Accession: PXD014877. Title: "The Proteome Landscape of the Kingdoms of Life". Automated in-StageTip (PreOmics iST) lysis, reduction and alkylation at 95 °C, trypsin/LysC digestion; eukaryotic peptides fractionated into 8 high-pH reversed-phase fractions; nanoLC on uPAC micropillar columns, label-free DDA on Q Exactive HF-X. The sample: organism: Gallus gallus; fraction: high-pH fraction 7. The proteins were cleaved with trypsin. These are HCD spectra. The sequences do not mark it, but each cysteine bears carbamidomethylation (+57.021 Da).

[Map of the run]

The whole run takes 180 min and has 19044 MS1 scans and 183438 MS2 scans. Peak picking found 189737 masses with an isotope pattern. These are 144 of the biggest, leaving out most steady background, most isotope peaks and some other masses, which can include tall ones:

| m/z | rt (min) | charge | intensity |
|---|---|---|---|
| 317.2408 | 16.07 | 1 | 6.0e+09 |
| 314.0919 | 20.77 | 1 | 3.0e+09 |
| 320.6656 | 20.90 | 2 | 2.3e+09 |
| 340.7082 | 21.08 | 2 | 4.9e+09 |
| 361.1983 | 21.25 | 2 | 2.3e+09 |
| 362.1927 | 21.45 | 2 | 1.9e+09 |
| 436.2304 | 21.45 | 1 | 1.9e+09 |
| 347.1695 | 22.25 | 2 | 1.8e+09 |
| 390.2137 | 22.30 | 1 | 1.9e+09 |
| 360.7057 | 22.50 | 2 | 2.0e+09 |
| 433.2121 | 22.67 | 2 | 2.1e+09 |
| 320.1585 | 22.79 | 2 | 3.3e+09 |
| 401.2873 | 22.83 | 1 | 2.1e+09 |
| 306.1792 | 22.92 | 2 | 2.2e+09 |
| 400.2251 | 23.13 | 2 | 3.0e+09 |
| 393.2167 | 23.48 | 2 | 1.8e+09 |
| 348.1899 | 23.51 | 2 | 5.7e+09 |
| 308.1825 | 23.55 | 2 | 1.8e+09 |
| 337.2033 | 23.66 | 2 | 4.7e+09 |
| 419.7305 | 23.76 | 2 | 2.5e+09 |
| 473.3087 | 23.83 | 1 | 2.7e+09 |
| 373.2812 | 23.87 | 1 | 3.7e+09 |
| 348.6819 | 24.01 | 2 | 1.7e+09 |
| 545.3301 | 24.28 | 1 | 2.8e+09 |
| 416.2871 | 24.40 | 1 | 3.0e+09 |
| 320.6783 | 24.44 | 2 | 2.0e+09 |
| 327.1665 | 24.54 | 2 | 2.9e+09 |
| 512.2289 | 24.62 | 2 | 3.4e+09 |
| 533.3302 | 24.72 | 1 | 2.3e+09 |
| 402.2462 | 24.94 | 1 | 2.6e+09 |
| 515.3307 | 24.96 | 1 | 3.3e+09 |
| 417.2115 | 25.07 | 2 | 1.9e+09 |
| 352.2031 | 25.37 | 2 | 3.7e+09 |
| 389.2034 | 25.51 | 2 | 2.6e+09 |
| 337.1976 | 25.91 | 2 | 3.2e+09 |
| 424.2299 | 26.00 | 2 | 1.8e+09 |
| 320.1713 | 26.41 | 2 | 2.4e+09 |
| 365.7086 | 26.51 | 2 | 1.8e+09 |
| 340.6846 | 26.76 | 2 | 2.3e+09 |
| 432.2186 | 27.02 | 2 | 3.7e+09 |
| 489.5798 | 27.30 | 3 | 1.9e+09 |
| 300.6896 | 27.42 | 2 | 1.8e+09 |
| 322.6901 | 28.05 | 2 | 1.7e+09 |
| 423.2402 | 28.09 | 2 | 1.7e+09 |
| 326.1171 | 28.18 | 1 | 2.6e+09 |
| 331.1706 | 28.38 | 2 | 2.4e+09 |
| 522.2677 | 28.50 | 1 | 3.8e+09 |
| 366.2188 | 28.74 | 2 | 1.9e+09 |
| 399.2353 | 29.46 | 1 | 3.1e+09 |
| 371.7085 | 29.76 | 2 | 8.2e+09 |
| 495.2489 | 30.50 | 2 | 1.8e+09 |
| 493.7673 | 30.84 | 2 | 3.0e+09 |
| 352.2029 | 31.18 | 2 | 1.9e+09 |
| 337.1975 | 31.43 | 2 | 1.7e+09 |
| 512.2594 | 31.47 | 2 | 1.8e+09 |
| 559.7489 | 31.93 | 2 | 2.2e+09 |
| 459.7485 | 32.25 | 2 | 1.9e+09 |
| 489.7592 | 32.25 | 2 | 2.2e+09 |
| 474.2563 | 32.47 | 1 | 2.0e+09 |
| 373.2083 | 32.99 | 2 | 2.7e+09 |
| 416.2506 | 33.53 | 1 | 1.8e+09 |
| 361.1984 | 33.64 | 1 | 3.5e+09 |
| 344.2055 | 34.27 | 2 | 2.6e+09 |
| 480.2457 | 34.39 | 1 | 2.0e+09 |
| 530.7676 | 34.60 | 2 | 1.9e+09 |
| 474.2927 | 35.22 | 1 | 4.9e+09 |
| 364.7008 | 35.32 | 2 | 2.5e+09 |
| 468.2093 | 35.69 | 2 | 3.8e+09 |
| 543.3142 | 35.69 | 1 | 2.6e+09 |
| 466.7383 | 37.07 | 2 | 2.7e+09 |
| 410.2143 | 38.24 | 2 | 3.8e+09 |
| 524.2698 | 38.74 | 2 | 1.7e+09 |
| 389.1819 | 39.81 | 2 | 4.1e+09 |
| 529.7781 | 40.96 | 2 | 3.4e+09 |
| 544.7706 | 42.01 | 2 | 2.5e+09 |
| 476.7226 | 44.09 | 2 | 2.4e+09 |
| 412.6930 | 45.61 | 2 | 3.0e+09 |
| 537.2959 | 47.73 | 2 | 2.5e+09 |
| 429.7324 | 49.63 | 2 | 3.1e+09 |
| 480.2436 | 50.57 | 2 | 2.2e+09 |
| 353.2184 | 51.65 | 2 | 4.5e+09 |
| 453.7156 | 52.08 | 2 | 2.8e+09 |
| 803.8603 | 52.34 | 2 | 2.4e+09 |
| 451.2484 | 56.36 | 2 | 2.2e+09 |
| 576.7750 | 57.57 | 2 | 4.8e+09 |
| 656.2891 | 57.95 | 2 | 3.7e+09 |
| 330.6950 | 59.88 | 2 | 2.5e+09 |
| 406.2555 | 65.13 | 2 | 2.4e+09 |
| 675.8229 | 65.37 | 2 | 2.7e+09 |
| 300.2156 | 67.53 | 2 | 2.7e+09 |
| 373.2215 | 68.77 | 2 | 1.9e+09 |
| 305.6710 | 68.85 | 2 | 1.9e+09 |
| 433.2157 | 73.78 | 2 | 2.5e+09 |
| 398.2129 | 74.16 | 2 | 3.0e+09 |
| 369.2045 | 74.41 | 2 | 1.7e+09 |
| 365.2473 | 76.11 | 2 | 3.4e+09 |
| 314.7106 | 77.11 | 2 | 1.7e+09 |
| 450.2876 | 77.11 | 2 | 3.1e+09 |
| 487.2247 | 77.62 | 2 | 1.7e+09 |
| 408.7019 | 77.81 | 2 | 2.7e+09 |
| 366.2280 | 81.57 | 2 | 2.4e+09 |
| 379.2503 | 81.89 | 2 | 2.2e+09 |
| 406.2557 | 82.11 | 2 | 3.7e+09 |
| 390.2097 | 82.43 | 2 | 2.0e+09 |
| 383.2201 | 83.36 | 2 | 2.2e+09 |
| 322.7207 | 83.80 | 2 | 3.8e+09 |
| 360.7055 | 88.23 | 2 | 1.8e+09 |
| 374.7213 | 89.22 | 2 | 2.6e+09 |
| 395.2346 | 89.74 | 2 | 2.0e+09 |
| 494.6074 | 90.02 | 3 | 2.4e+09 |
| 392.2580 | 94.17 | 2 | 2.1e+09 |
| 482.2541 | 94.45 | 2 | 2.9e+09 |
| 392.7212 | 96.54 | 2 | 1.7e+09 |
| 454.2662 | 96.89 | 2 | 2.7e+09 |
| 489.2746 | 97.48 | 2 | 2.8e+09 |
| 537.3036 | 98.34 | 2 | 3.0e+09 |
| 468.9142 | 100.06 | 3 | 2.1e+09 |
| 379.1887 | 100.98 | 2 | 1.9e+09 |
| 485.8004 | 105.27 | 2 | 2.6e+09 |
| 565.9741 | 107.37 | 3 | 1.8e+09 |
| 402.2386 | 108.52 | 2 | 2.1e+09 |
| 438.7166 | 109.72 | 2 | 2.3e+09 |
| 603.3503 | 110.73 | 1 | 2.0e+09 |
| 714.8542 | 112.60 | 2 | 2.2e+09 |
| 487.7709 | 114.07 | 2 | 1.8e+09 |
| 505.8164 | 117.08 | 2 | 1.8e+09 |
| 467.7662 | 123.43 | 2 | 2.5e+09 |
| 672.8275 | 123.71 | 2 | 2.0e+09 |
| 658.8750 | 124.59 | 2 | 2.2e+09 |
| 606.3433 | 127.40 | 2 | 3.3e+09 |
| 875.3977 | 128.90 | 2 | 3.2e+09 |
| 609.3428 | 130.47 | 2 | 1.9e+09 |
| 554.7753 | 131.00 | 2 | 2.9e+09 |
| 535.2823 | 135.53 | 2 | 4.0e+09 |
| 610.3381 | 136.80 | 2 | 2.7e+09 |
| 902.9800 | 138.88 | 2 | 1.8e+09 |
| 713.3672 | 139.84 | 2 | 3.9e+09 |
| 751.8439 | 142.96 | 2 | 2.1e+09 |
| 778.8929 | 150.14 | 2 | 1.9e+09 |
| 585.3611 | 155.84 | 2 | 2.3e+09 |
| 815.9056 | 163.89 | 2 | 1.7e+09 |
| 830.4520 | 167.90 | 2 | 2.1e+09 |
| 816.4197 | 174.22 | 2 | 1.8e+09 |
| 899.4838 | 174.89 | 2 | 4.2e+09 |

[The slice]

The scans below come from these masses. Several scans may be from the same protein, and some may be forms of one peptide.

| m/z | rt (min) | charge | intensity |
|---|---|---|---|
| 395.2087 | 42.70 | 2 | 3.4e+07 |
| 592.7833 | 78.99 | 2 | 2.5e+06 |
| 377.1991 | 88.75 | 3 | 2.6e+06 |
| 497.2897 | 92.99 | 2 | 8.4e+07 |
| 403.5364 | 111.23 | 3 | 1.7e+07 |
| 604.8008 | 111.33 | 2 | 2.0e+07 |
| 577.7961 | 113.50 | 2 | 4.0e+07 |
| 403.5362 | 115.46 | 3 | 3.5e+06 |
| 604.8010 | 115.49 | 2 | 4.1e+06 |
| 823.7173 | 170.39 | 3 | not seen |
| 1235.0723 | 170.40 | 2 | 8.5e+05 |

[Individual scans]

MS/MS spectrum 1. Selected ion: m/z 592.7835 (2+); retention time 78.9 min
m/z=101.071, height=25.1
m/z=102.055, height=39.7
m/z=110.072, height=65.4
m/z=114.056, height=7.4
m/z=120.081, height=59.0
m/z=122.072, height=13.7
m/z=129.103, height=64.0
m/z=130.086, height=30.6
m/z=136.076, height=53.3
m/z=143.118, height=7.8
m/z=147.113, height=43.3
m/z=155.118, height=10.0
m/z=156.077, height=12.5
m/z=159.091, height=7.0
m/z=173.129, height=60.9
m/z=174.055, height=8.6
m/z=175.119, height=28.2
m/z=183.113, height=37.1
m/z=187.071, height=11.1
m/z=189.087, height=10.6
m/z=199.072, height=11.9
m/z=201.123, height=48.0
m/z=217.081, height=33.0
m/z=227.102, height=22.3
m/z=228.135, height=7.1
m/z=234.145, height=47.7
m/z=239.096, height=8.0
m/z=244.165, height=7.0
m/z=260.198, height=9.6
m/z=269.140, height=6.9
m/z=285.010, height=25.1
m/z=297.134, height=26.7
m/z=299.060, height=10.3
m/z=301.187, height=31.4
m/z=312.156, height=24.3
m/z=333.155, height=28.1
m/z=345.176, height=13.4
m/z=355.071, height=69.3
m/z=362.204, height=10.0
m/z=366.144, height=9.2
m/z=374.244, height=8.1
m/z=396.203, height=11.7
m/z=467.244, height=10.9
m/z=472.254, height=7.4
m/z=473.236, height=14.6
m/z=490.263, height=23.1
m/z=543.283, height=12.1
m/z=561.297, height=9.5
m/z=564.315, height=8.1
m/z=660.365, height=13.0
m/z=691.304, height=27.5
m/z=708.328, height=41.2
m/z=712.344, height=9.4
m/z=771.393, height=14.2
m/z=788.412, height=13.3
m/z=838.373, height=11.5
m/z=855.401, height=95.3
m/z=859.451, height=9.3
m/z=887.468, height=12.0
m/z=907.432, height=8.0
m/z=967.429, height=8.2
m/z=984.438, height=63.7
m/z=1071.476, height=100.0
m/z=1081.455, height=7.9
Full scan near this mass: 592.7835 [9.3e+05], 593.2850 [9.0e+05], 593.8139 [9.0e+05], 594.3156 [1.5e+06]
Top hit: no reliable match

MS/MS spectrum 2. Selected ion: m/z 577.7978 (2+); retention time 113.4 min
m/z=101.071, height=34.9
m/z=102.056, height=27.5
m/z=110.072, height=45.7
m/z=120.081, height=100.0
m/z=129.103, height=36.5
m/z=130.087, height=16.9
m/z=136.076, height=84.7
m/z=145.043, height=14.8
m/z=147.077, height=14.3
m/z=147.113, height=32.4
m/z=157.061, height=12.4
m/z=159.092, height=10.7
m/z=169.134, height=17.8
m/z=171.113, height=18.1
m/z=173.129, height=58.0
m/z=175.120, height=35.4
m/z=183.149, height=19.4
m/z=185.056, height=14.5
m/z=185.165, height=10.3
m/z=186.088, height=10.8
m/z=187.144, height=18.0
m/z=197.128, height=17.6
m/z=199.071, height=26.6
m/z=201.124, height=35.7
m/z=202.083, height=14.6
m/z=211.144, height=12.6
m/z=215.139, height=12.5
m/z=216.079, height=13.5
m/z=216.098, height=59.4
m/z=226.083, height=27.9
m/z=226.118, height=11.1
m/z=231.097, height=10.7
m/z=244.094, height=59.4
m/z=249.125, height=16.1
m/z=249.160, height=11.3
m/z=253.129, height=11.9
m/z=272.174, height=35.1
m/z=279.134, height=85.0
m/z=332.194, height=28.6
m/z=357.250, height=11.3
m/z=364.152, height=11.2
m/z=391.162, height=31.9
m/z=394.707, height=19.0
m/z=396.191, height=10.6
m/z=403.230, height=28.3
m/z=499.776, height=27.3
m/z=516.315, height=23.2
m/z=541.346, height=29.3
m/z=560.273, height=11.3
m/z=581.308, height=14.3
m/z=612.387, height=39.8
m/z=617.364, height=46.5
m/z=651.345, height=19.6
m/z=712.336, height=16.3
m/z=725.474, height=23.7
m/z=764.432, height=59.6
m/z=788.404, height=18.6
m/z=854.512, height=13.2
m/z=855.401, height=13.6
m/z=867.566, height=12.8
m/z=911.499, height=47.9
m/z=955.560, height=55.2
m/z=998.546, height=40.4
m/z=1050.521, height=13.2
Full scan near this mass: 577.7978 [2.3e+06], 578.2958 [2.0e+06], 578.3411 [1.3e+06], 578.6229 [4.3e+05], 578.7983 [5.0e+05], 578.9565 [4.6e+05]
Top hit: NEFFTLANAK (confidence 99%)
Fragment matches: imm(E) at 102.056, imm(F) at 120.081, y1-18 at 129.103, y1-17 at 130.087, y1 at 147.113, y2-17 at 201.124, a2 at 216.098, b2-18 at 226.083, b2 at 244.094, y3 at 332.194, b3 at 391.162, int. FFT at 396.191, y4 at 403.230, y5 at 516.315, y6 at 617.364, y7 at 764.432, y8 at 911.499
Probably co-isolated: TVTEIAGVIPR/2 at m/z 578.34, with y1 at 175.120, y2 at 272.174, y5 at 541.346, y6 at 612.387, y8 at 854.512, y9 at 955.560

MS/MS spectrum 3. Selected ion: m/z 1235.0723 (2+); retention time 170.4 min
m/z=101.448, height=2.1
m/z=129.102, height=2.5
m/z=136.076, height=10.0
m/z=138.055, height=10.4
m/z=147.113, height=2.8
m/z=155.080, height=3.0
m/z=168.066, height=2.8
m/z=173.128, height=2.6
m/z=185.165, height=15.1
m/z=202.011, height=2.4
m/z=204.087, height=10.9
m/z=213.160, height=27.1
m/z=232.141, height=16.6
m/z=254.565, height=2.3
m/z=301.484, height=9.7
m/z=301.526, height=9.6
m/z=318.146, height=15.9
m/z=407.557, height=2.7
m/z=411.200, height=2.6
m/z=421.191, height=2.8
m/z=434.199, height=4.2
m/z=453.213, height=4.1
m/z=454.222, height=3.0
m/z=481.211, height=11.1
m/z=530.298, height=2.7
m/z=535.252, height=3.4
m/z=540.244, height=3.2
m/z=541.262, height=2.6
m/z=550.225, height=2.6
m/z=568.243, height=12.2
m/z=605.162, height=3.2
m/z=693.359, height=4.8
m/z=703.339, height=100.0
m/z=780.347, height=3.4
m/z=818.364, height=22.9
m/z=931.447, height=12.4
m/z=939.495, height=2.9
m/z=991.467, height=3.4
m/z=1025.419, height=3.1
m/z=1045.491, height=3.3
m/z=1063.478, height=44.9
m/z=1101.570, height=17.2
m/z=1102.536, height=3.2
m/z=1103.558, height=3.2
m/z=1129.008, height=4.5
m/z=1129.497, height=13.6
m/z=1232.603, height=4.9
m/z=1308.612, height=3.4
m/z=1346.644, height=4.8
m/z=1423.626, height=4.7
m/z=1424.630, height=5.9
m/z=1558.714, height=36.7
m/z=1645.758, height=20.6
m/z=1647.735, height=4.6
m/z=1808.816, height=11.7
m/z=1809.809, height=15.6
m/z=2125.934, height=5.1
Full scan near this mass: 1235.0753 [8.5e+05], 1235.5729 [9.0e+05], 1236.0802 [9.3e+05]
Top hit: IVMPGYYSPDNMGLLDPATSDGR (confidence 99%)
Fragment matches: imm(Y) at 136.076, int. PG at 155.080, a2 at 185.165, b2 at 213.160, y2 at 232.141, int. PGY at 318.146, y4 at 434.199, int. PGYY at 481.211, y5 at 535.252, int. PGYYS at 568.243, y7 at 703.339, y8 at 818.364, y9 at 931.447, y20^2 at 1063.478, y11 at 1101.570, y21^2 at 1129.008, y12 at 1232.603, y13 at 1346.644, y15 at 1558.714, y16 at 1645.758, y17 at 1808.816, y17 isotope at 1809.809, y20 at 2125.934

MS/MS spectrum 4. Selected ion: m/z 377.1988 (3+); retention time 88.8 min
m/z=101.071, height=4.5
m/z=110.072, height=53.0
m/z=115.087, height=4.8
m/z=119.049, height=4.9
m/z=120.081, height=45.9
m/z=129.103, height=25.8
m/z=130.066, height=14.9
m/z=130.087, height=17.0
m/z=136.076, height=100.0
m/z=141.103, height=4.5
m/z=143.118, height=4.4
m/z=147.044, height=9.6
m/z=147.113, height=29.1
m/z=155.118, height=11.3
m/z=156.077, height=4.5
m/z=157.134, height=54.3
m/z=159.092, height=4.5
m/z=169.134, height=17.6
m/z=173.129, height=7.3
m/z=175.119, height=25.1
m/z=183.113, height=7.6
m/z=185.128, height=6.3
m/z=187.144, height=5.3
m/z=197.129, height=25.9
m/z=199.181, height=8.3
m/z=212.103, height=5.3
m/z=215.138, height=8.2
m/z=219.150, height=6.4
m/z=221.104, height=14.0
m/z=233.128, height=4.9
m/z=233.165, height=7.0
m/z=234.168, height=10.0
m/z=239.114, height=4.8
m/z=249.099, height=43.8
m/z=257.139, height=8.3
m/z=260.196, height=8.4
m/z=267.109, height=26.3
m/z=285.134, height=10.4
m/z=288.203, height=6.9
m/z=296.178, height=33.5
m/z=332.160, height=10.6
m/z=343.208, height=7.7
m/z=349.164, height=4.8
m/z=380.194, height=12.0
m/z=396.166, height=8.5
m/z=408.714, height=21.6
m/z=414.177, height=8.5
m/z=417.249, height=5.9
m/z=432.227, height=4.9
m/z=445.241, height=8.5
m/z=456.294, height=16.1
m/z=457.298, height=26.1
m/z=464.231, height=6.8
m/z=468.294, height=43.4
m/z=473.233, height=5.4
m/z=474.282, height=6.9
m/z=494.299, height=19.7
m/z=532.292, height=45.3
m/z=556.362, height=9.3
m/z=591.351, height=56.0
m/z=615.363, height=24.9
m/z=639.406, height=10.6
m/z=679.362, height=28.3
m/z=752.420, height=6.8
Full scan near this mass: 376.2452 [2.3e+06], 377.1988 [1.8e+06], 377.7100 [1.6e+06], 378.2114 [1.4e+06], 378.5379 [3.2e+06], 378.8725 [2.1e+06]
Top hit: ALEHFPM[Oxidation]LR (confidence 99%)
Fragment matches: imm(H) at 110.072, imm(F) at 120.081, a2 at 157.134, y1 at 175.119, b2 at 185.128, y2 at 288.203, int. LEH at 380.194, int. EHF-18 at 396.166, y6^2 at 408.714, int. EHF at 414.177, y7-18^2 at 464.231, y4-64 at 468.294, y7^2 at 473.233, y4 at 532.292, y5-64 at 615.363, y5 at 679.362, y6-64 at 752.420

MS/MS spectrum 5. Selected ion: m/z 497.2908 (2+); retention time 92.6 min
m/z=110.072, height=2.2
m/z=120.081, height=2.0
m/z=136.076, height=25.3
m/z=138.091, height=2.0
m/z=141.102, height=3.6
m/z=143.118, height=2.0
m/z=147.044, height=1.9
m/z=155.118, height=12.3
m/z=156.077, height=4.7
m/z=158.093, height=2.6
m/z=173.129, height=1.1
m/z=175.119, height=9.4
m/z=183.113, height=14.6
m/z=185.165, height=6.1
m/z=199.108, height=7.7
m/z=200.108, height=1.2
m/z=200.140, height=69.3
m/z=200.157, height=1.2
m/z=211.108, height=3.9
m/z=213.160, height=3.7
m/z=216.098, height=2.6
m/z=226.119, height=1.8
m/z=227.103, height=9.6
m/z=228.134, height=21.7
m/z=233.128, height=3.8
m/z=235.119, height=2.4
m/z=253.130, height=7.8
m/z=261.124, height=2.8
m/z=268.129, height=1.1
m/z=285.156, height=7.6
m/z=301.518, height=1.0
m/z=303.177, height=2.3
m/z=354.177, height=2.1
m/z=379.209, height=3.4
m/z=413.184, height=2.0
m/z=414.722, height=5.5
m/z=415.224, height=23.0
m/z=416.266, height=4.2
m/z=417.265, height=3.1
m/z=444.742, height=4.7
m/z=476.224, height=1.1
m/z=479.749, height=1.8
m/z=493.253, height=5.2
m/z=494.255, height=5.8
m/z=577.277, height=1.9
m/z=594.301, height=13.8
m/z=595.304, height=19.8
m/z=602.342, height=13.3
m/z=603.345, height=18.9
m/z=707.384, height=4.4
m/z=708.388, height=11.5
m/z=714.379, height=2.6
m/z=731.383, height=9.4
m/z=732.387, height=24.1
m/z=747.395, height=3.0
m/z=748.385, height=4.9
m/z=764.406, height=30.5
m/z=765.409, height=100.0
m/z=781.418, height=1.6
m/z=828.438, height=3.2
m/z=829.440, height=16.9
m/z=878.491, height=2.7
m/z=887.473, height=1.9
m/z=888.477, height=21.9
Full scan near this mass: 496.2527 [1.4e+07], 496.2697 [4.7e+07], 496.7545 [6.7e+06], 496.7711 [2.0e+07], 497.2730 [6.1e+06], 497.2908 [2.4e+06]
Top hit: VLTNLVTPH (confidence 40%)
Fragment matches: imm(H) at 110.072, y1 at 156.077, a2 at 185.165, b2 at 213.160, y2-18 at 235.119, y2 at 253.130, y3 at 354.177, y7 at 781.418

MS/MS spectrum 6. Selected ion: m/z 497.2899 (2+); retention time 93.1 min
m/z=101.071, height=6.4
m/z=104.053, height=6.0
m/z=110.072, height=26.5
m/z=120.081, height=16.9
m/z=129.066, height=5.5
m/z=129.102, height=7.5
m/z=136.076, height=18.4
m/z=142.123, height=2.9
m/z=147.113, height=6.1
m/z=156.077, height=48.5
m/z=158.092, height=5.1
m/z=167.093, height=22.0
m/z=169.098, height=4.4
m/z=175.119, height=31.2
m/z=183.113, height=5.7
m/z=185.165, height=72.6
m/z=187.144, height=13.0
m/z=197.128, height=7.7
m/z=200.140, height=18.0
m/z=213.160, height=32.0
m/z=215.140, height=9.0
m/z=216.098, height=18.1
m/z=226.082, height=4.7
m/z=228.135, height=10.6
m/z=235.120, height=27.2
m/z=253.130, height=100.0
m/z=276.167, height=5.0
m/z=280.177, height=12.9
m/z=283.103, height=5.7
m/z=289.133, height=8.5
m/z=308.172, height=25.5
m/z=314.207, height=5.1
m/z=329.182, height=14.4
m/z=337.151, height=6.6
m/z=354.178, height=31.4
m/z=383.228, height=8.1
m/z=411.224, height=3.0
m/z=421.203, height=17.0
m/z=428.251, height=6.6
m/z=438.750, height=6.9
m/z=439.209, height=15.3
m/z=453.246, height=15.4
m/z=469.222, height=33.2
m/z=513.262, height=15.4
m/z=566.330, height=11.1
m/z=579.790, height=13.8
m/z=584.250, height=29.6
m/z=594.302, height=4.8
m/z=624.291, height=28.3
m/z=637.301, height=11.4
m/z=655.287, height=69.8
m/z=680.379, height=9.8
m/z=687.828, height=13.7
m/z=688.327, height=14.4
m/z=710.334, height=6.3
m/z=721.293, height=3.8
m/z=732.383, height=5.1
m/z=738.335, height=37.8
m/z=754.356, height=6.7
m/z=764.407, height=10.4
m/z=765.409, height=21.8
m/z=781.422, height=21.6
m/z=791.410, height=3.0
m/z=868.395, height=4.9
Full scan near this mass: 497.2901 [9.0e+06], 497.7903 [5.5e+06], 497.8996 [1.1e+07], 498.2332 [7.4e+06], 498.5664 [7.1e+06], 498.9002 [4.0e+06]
Top hit: VLTNLVTPH (confidence 99%)
Fragment matches: imm(H) at 110.072, y1 at 156.077, a2 at 185.165, b2 at 213.160, y2-18 at 235.120, y2 at 253.130, b3 at 314.207, int. LTN at 329.182, y3 at 354.178, b4-17 at 411.224, b4 at 428.251, y8-18^2 at 438.750, y4 at 453.246, y5 at 566.330, y6 at 680.379, y7 at 781.422

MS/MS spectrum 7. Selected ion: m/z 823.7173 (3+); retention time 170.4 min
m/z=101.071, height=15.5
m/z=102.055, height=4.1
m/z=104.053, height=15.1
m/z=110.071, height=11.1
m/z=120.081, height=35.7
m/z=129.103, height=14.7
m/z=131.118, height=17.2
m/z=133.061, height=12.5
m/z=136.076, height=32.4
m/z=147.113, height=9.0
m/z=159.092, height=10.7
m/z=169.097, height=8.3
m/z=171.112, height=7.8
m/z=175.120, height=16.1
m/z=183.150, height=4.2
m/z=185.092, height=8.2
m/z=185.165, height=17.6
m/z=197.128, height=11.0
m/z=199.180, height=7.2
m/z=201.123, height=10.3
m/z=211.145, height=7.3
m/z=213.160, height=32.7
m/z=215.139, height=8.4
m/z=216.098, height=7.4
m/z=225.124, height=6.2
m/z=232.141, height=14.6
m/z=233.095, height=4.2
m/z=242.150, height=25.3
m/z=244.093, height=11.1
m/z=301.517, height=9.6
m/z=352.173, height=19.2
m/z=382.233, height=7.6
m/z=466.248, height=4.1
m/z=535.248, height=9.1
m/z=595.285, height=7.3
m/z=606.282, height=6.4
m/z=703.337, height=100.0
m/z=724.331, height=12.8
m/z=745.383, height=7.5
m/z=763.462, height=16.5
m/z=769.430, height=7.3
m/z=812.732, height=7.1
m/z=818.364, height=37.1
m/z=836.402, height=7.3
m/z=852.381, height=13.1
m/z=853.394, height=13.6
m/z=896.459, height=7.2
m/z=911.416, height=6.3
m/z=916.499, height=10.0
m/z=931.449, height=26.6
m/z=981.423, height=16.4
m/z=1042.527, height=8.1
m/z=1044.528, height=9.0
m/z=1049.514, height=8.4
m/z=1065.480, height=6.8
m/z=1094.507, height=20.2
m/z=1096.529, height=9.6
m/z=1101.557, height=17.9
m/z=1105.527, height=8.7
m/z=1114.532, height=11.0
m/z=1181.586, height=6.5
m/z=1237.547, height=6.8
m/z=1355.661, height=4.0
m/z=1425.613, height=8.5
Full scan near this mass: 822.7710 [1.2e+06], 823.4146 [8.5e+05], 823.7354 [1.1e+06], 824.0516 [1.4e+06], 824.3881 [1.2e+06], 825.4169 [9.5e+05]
The same neutral mass as scan 3, in a different charge state and at about the same time. The peaks in common include scan 3's b2, y2, y5, y7, y8, y9 and y11.
Top hit: IVMPGYYSPDNMGLLDPATSDGR (confidence 99%)
Fragment matches: imm(M) at 104.053, imm(Y) at 136.076, int. PA at 169.097, int. GL at 171.112, y1 at 175.120, int. SP at 185.092, a2 at 185.165, b2 at 213.160, y2 at 232.141, y7^2 at 352.173, y5 at 535.248, y6 at 606.282, y7 at 703.337, y8 at 818.364, y9 at 931.449, y10 at 1044.528, y11 at 1101.557, b11 at 1237.547, b13 at 1425.613

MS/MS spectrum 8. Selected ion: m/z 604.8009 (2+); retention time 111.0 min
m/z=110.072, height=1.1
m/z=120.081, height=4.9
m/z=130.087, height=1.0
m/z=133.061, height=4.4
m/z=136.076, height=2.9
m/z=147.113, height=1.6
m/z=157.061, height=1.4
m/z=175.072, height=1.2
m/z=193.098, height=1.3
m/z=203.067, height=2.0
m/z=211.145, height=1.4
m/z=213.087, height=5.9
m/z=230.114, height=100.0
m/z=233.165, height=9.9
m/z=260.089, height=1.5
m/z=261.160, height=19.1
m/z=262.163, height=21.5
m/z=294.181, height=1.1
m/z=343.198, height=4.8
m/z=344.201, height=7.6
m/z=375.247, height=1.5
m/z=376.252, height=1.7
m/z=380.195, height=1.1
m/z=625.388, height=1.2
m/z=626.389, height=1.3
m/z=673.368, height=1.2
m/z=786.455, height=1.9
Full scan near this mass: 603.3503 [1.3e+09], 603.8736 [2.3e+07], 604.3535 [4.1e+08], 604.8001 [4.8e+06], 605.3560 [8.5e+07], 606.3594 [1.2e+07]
Top hit: SDGYLEHIFK (confidence 90%)
Fragment matches: imm(H) at 110.072, imm(F) at 120.081, y1-17 at 130.087, imm(Y) at 136.076, y1 at 147.113, a2 at 175.072, b2 at 203.067, b3 at 260.089, y2 at 294.181, y5 at 673.368, y6 at 786.455

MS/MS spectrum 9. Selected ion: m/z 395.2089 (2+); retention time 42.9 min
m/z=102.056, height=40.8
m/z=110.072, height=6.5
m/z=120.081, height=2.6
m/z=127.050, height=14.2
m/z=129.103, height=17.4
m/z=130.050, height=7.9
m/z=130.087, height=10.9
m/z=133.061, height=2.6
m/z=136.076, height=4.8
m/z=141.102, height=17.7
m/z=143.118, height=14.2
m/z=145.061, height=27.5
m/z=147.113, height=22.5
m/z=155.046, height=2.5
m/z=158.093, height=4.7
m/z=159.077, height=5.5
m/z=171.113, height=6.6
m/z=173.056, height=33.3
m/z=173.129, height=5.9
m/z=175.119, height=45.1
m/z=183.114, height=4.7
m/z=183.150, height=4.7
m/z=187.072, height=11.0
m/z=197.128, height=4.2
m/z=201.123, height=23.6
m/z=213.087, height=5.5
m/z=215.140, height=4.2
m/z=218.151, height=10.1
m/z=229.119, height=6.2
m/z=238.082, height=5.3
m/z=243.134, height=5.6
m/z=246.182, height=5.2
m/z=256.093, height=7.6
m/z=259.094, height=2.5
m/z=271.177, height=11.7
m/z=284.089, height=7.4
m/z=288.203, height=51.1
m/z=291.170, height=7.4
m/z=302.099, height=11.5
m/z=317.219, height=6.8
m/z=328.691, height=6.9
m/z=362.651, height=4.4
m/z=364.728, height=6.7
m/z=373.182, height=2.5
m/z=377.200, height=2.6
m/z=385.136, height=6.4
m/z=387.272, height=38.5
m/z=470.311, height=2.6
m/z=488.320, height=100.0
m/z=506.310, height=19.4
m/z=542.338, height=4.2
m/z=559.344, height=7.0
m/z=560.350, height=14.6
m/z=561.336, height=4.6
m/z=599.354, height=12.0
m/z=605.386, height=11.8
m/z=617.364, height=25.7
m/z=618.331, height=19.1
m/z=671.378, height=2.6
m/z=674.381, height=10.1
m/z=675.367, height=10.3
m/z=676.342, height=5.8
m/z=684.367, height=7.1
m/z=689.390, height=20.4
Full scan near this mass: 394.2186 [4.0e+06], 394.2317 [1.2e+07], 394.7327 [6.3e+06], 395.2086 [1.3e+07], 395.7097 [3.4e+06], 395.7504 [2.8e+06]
Top hit: DGETVLR (confidence 95%)
Fragment matches: imm(E) at 102.056, a2 at 145.061, b2-18 at 155.046, y1-17 at 158.093, int. GE-28 at 159.077, b2 at 173.056, int. TV-28 at 173.129, y1 at 175.119, int. TV-18 at 183.114, int. GE at 187.072, int. TV at 201.123, y2-17 at 271.177, b3-18 at 284.089, y2 at 288.203, b3 at 302.099, y6-18^2 at 328.691, b4-18 at 385.136, y3 at 387.272, y4-18 at 470.311, y4 at 488.320, y5-18 at 599.354, y5 at 617.364, y6 at 674.381

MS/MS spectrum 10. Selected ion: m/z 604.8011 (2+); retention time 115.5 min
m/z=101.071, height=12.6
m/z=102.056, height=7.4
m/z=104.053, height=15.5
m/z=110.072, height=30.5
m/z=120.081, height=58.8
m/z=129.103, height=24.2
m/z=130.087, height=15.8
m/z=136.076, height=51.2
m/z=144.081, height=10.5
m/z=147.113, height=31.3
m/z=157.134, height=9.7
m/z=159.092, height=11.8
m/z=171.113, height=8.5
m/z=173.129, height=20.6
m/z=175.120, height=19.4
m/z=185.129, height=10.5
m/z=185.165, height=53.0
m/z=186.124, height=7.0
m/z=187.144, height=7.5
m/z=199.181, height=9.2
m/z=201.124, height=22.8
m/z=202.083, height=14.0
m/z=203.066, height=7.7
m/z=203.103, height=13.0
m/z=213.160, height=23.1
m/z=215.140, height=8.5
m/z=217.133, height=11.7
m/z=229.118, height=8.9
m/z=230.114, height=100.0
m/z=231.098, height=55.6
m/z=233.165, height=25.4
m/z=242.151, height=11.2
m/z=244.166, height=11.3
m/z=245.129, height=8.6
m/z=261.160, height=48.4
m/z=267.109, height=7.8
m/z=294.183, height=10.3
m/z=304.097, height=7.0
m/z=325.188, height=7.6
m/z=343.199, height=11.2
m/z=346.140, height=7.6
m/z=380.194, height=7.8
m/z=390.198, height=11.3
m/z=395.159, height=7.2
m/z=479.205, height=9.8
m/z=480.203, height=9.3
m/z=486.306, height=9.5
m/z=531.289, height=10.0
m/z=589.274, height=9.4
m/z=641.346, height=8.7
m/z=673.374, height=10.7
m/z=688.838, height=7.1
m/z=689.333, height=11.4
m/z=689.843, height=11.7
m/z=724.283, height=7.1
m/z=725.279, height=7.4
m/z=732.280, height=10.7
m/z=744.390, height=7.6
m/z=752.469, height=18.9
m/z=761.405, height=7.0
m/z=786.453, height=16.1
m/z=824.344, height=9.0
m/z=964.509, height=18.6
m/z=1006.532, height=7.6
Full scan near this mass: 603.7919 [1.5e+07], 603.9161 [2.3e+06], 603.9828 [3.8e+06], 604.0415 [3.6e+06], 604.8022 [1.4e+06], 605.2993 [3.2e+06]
Same precursor as scan 8, but 4 min later. The peaks in common include scan 8's b2, y1, y2, y5 and y6.
Top hit: SDGYLEHIFK (confidence 98%)
Fragment matches: imm(E) at 102.056, imm(H) at 110.072, imm(F) at 120.081, y1-18 at 129.103, y1-17 at 130.087, imm(Y) at 136.076, y1 at 147.113, b2 at 203.066, y2 at 294.183, int. LEH at 380.194, y5 at 673.374, y6 at 786.453, y8 at 1006.532

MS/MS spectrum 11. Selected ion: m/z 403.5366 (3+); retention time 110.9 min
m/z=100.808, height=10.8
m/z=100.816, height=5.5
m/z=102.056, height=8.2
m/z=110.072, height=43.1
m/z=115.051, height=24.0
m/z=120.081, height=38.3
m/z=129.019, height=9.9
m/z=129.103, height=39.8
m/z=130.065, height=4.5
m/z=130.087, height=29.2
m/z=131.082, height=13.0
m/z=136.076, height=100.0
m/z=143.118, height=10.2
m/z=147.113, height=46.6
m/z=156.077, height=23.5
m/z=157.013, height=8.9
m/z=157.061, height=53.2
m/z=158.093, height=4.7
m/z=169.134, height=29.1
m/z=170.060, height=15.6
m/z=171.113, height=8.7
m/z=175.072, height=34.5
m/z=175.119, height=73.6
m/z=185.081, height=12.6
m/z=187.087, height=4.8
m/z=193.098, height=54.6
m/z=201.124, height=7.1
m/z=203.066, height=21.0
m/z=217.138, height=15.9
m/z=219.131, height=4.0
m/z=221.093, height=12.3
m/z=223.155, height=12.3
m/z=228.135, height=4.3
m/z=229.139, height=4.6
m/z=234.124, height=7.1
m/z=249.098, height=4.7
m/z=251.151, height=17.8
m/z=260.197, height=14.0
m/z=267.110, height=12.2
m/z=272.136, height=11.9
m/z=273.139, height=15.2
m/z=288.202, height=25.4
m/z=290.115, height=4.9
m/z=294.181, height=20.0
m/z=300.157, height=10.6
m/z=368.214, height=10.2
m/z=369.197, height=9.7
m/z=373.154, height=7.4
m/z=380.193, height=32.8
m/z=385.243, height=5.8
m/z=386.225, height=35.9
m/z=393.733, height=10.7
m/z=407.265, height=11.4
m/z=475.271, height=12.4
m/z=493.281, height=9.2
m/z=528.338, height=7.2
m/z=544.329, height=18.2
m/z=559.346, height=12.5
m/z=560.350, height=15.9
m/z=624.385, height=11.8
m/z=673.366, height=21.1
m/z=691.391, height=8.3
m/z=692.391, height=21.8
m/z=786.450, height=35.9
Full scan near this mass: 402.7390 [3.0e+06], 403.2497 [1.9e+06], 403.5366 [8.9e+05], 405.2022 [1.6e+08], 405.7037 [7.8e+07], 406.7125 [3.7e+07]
The same neutral mass as scan 10, in a different charge state, but 5 min earlier. Shared peaks include that scan's b2, y1, y2, y5 and y6.
Top hit: SDGYLEHIFK (confidence 99%)
Fragment matches: imm(E) at 102.056, imm(H) at 110.072, imm(F) at 120.081, y1-18 at 129.103, y1-17 at 130.087, imm(Y) at 136.076, y1 at 147.113, a2 at 175.072, b2 at 203.066, y2 at 294.181, int. LEH at 380.193, y6^2 at 393.733, y3 at 407.265, int. LEHI at 493.281, y4 at 544.329, y5 at 673.366, y6 at 786.450

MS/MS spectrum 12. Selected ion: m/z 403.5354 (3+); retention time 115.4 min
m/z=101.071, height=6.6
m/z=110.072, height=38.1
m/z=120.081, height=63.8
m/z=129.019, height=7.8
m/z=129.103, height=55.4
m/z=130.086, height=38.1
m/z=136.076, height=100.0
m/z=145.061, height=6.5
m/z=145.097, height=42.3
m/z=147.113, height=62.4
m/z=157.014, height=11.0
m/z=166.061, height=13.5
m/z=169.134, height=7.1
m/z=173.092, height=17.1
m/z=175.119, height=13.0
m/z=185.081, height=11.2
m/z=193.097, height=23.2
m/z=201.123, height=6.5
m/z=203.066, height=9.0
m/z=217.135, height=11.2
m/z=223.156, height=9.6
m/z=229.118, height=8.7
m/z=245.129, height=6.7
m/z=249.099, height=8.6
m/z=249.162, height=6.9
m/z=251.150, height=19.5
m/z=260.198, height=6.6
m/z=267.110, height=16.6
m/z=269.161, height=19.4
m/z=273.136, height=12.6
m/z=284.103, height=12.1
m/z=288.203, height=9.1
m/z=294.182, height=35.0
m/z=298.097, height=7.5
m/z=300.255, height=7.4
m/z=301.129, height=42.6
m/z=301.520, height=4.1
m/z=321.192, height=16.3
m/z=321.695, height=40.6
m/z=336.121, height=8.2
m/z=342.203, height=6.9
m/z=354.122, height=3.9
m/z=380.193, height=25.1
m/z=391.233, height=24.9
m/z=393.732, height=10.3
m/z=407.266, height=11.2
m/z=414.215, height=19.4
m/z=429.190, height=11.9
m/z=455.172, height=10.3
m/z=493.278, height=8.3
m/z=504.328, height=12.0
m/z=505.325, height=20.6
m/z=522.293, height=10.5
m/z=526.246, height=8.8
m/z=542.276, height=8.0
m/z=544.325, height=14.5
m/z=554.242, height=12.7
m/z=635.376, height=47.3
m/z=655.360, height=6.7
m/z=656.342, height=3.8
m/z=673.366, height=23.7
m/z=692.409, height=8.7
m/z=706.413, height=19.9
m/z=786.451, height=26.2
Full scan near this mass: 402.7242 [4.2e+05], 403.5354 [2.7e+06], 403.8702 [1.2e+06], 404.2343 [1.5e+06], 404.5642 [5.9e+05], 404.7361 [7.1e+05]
The same neutral mass as scan 8, at another charge, but 4 min later. Shared peaks include that scan's b2, y1, y2, y5 and y6.
Top hit: SDGYLEHIFK (confidence 99%)
Fragment matches: imm(H) at 110.072, imm(F) at 120.081, y1-18 at 129.103, y1-17 at 130.086, imm(Y) at 136.076, y1 at 147.113, b2 at 203.066, y2 at 294.182, int. DGY at 336.121, int. LEH at 380.193, y6^2 at 393.732, y3 at 407.266, int. LEHI at 493.278, y4 at 544.325, y5-18 at 655.360, y5-17 at 656.342, y5 at 673.366, y6 at 786.451

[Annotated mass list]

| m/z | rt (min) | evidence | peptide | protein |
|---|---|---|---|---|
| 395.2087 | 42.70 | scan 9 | DGETVLR | NARF |
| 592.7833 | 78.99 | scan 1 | unknown | - |
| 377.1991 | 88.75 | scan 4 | ALEHFPM[Oxidation]LR | GPD2 |
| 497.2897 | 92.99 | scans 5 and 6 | VLTNLVTPH | NARF |
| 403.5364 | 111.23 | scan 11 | SDGYLEHIFK | NARF |
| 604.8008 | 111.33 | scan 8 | SDGYLEHIFK | NARF |
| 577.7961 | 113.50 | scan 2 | NEFFTLANAK | NARF |
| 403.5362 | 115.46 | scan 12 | SDGYLEHIFK | NARF |
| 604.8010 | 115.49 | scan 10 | SDGYLEHIFK | NARF |
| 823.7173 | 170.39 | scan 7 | IVMPGYYSPDNMGLLDPATSDGR | GPD2 |
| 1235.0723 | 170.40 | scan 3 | IVMPGYYSPDNMGLLDPATSDGR | GPD2 |

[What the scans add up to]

- Scans 2, 6, 8, 9, 10, 11 and 12: 4 peptides of Nuclear prelamin A recognition factor (NARF, A0A8V1AIC0). These scans cover residues 38-47, 182-190, 298-307 and 339-345 of its 475 residues. Scan 5 may belong here too.
- Scans 3, 4 and 7: 2 peptides of Glycerol-3-phosphate dehydrogenase (GPD2, F1NCA2). These scans cover residues 200-208 and 317-339 of its 727 residues.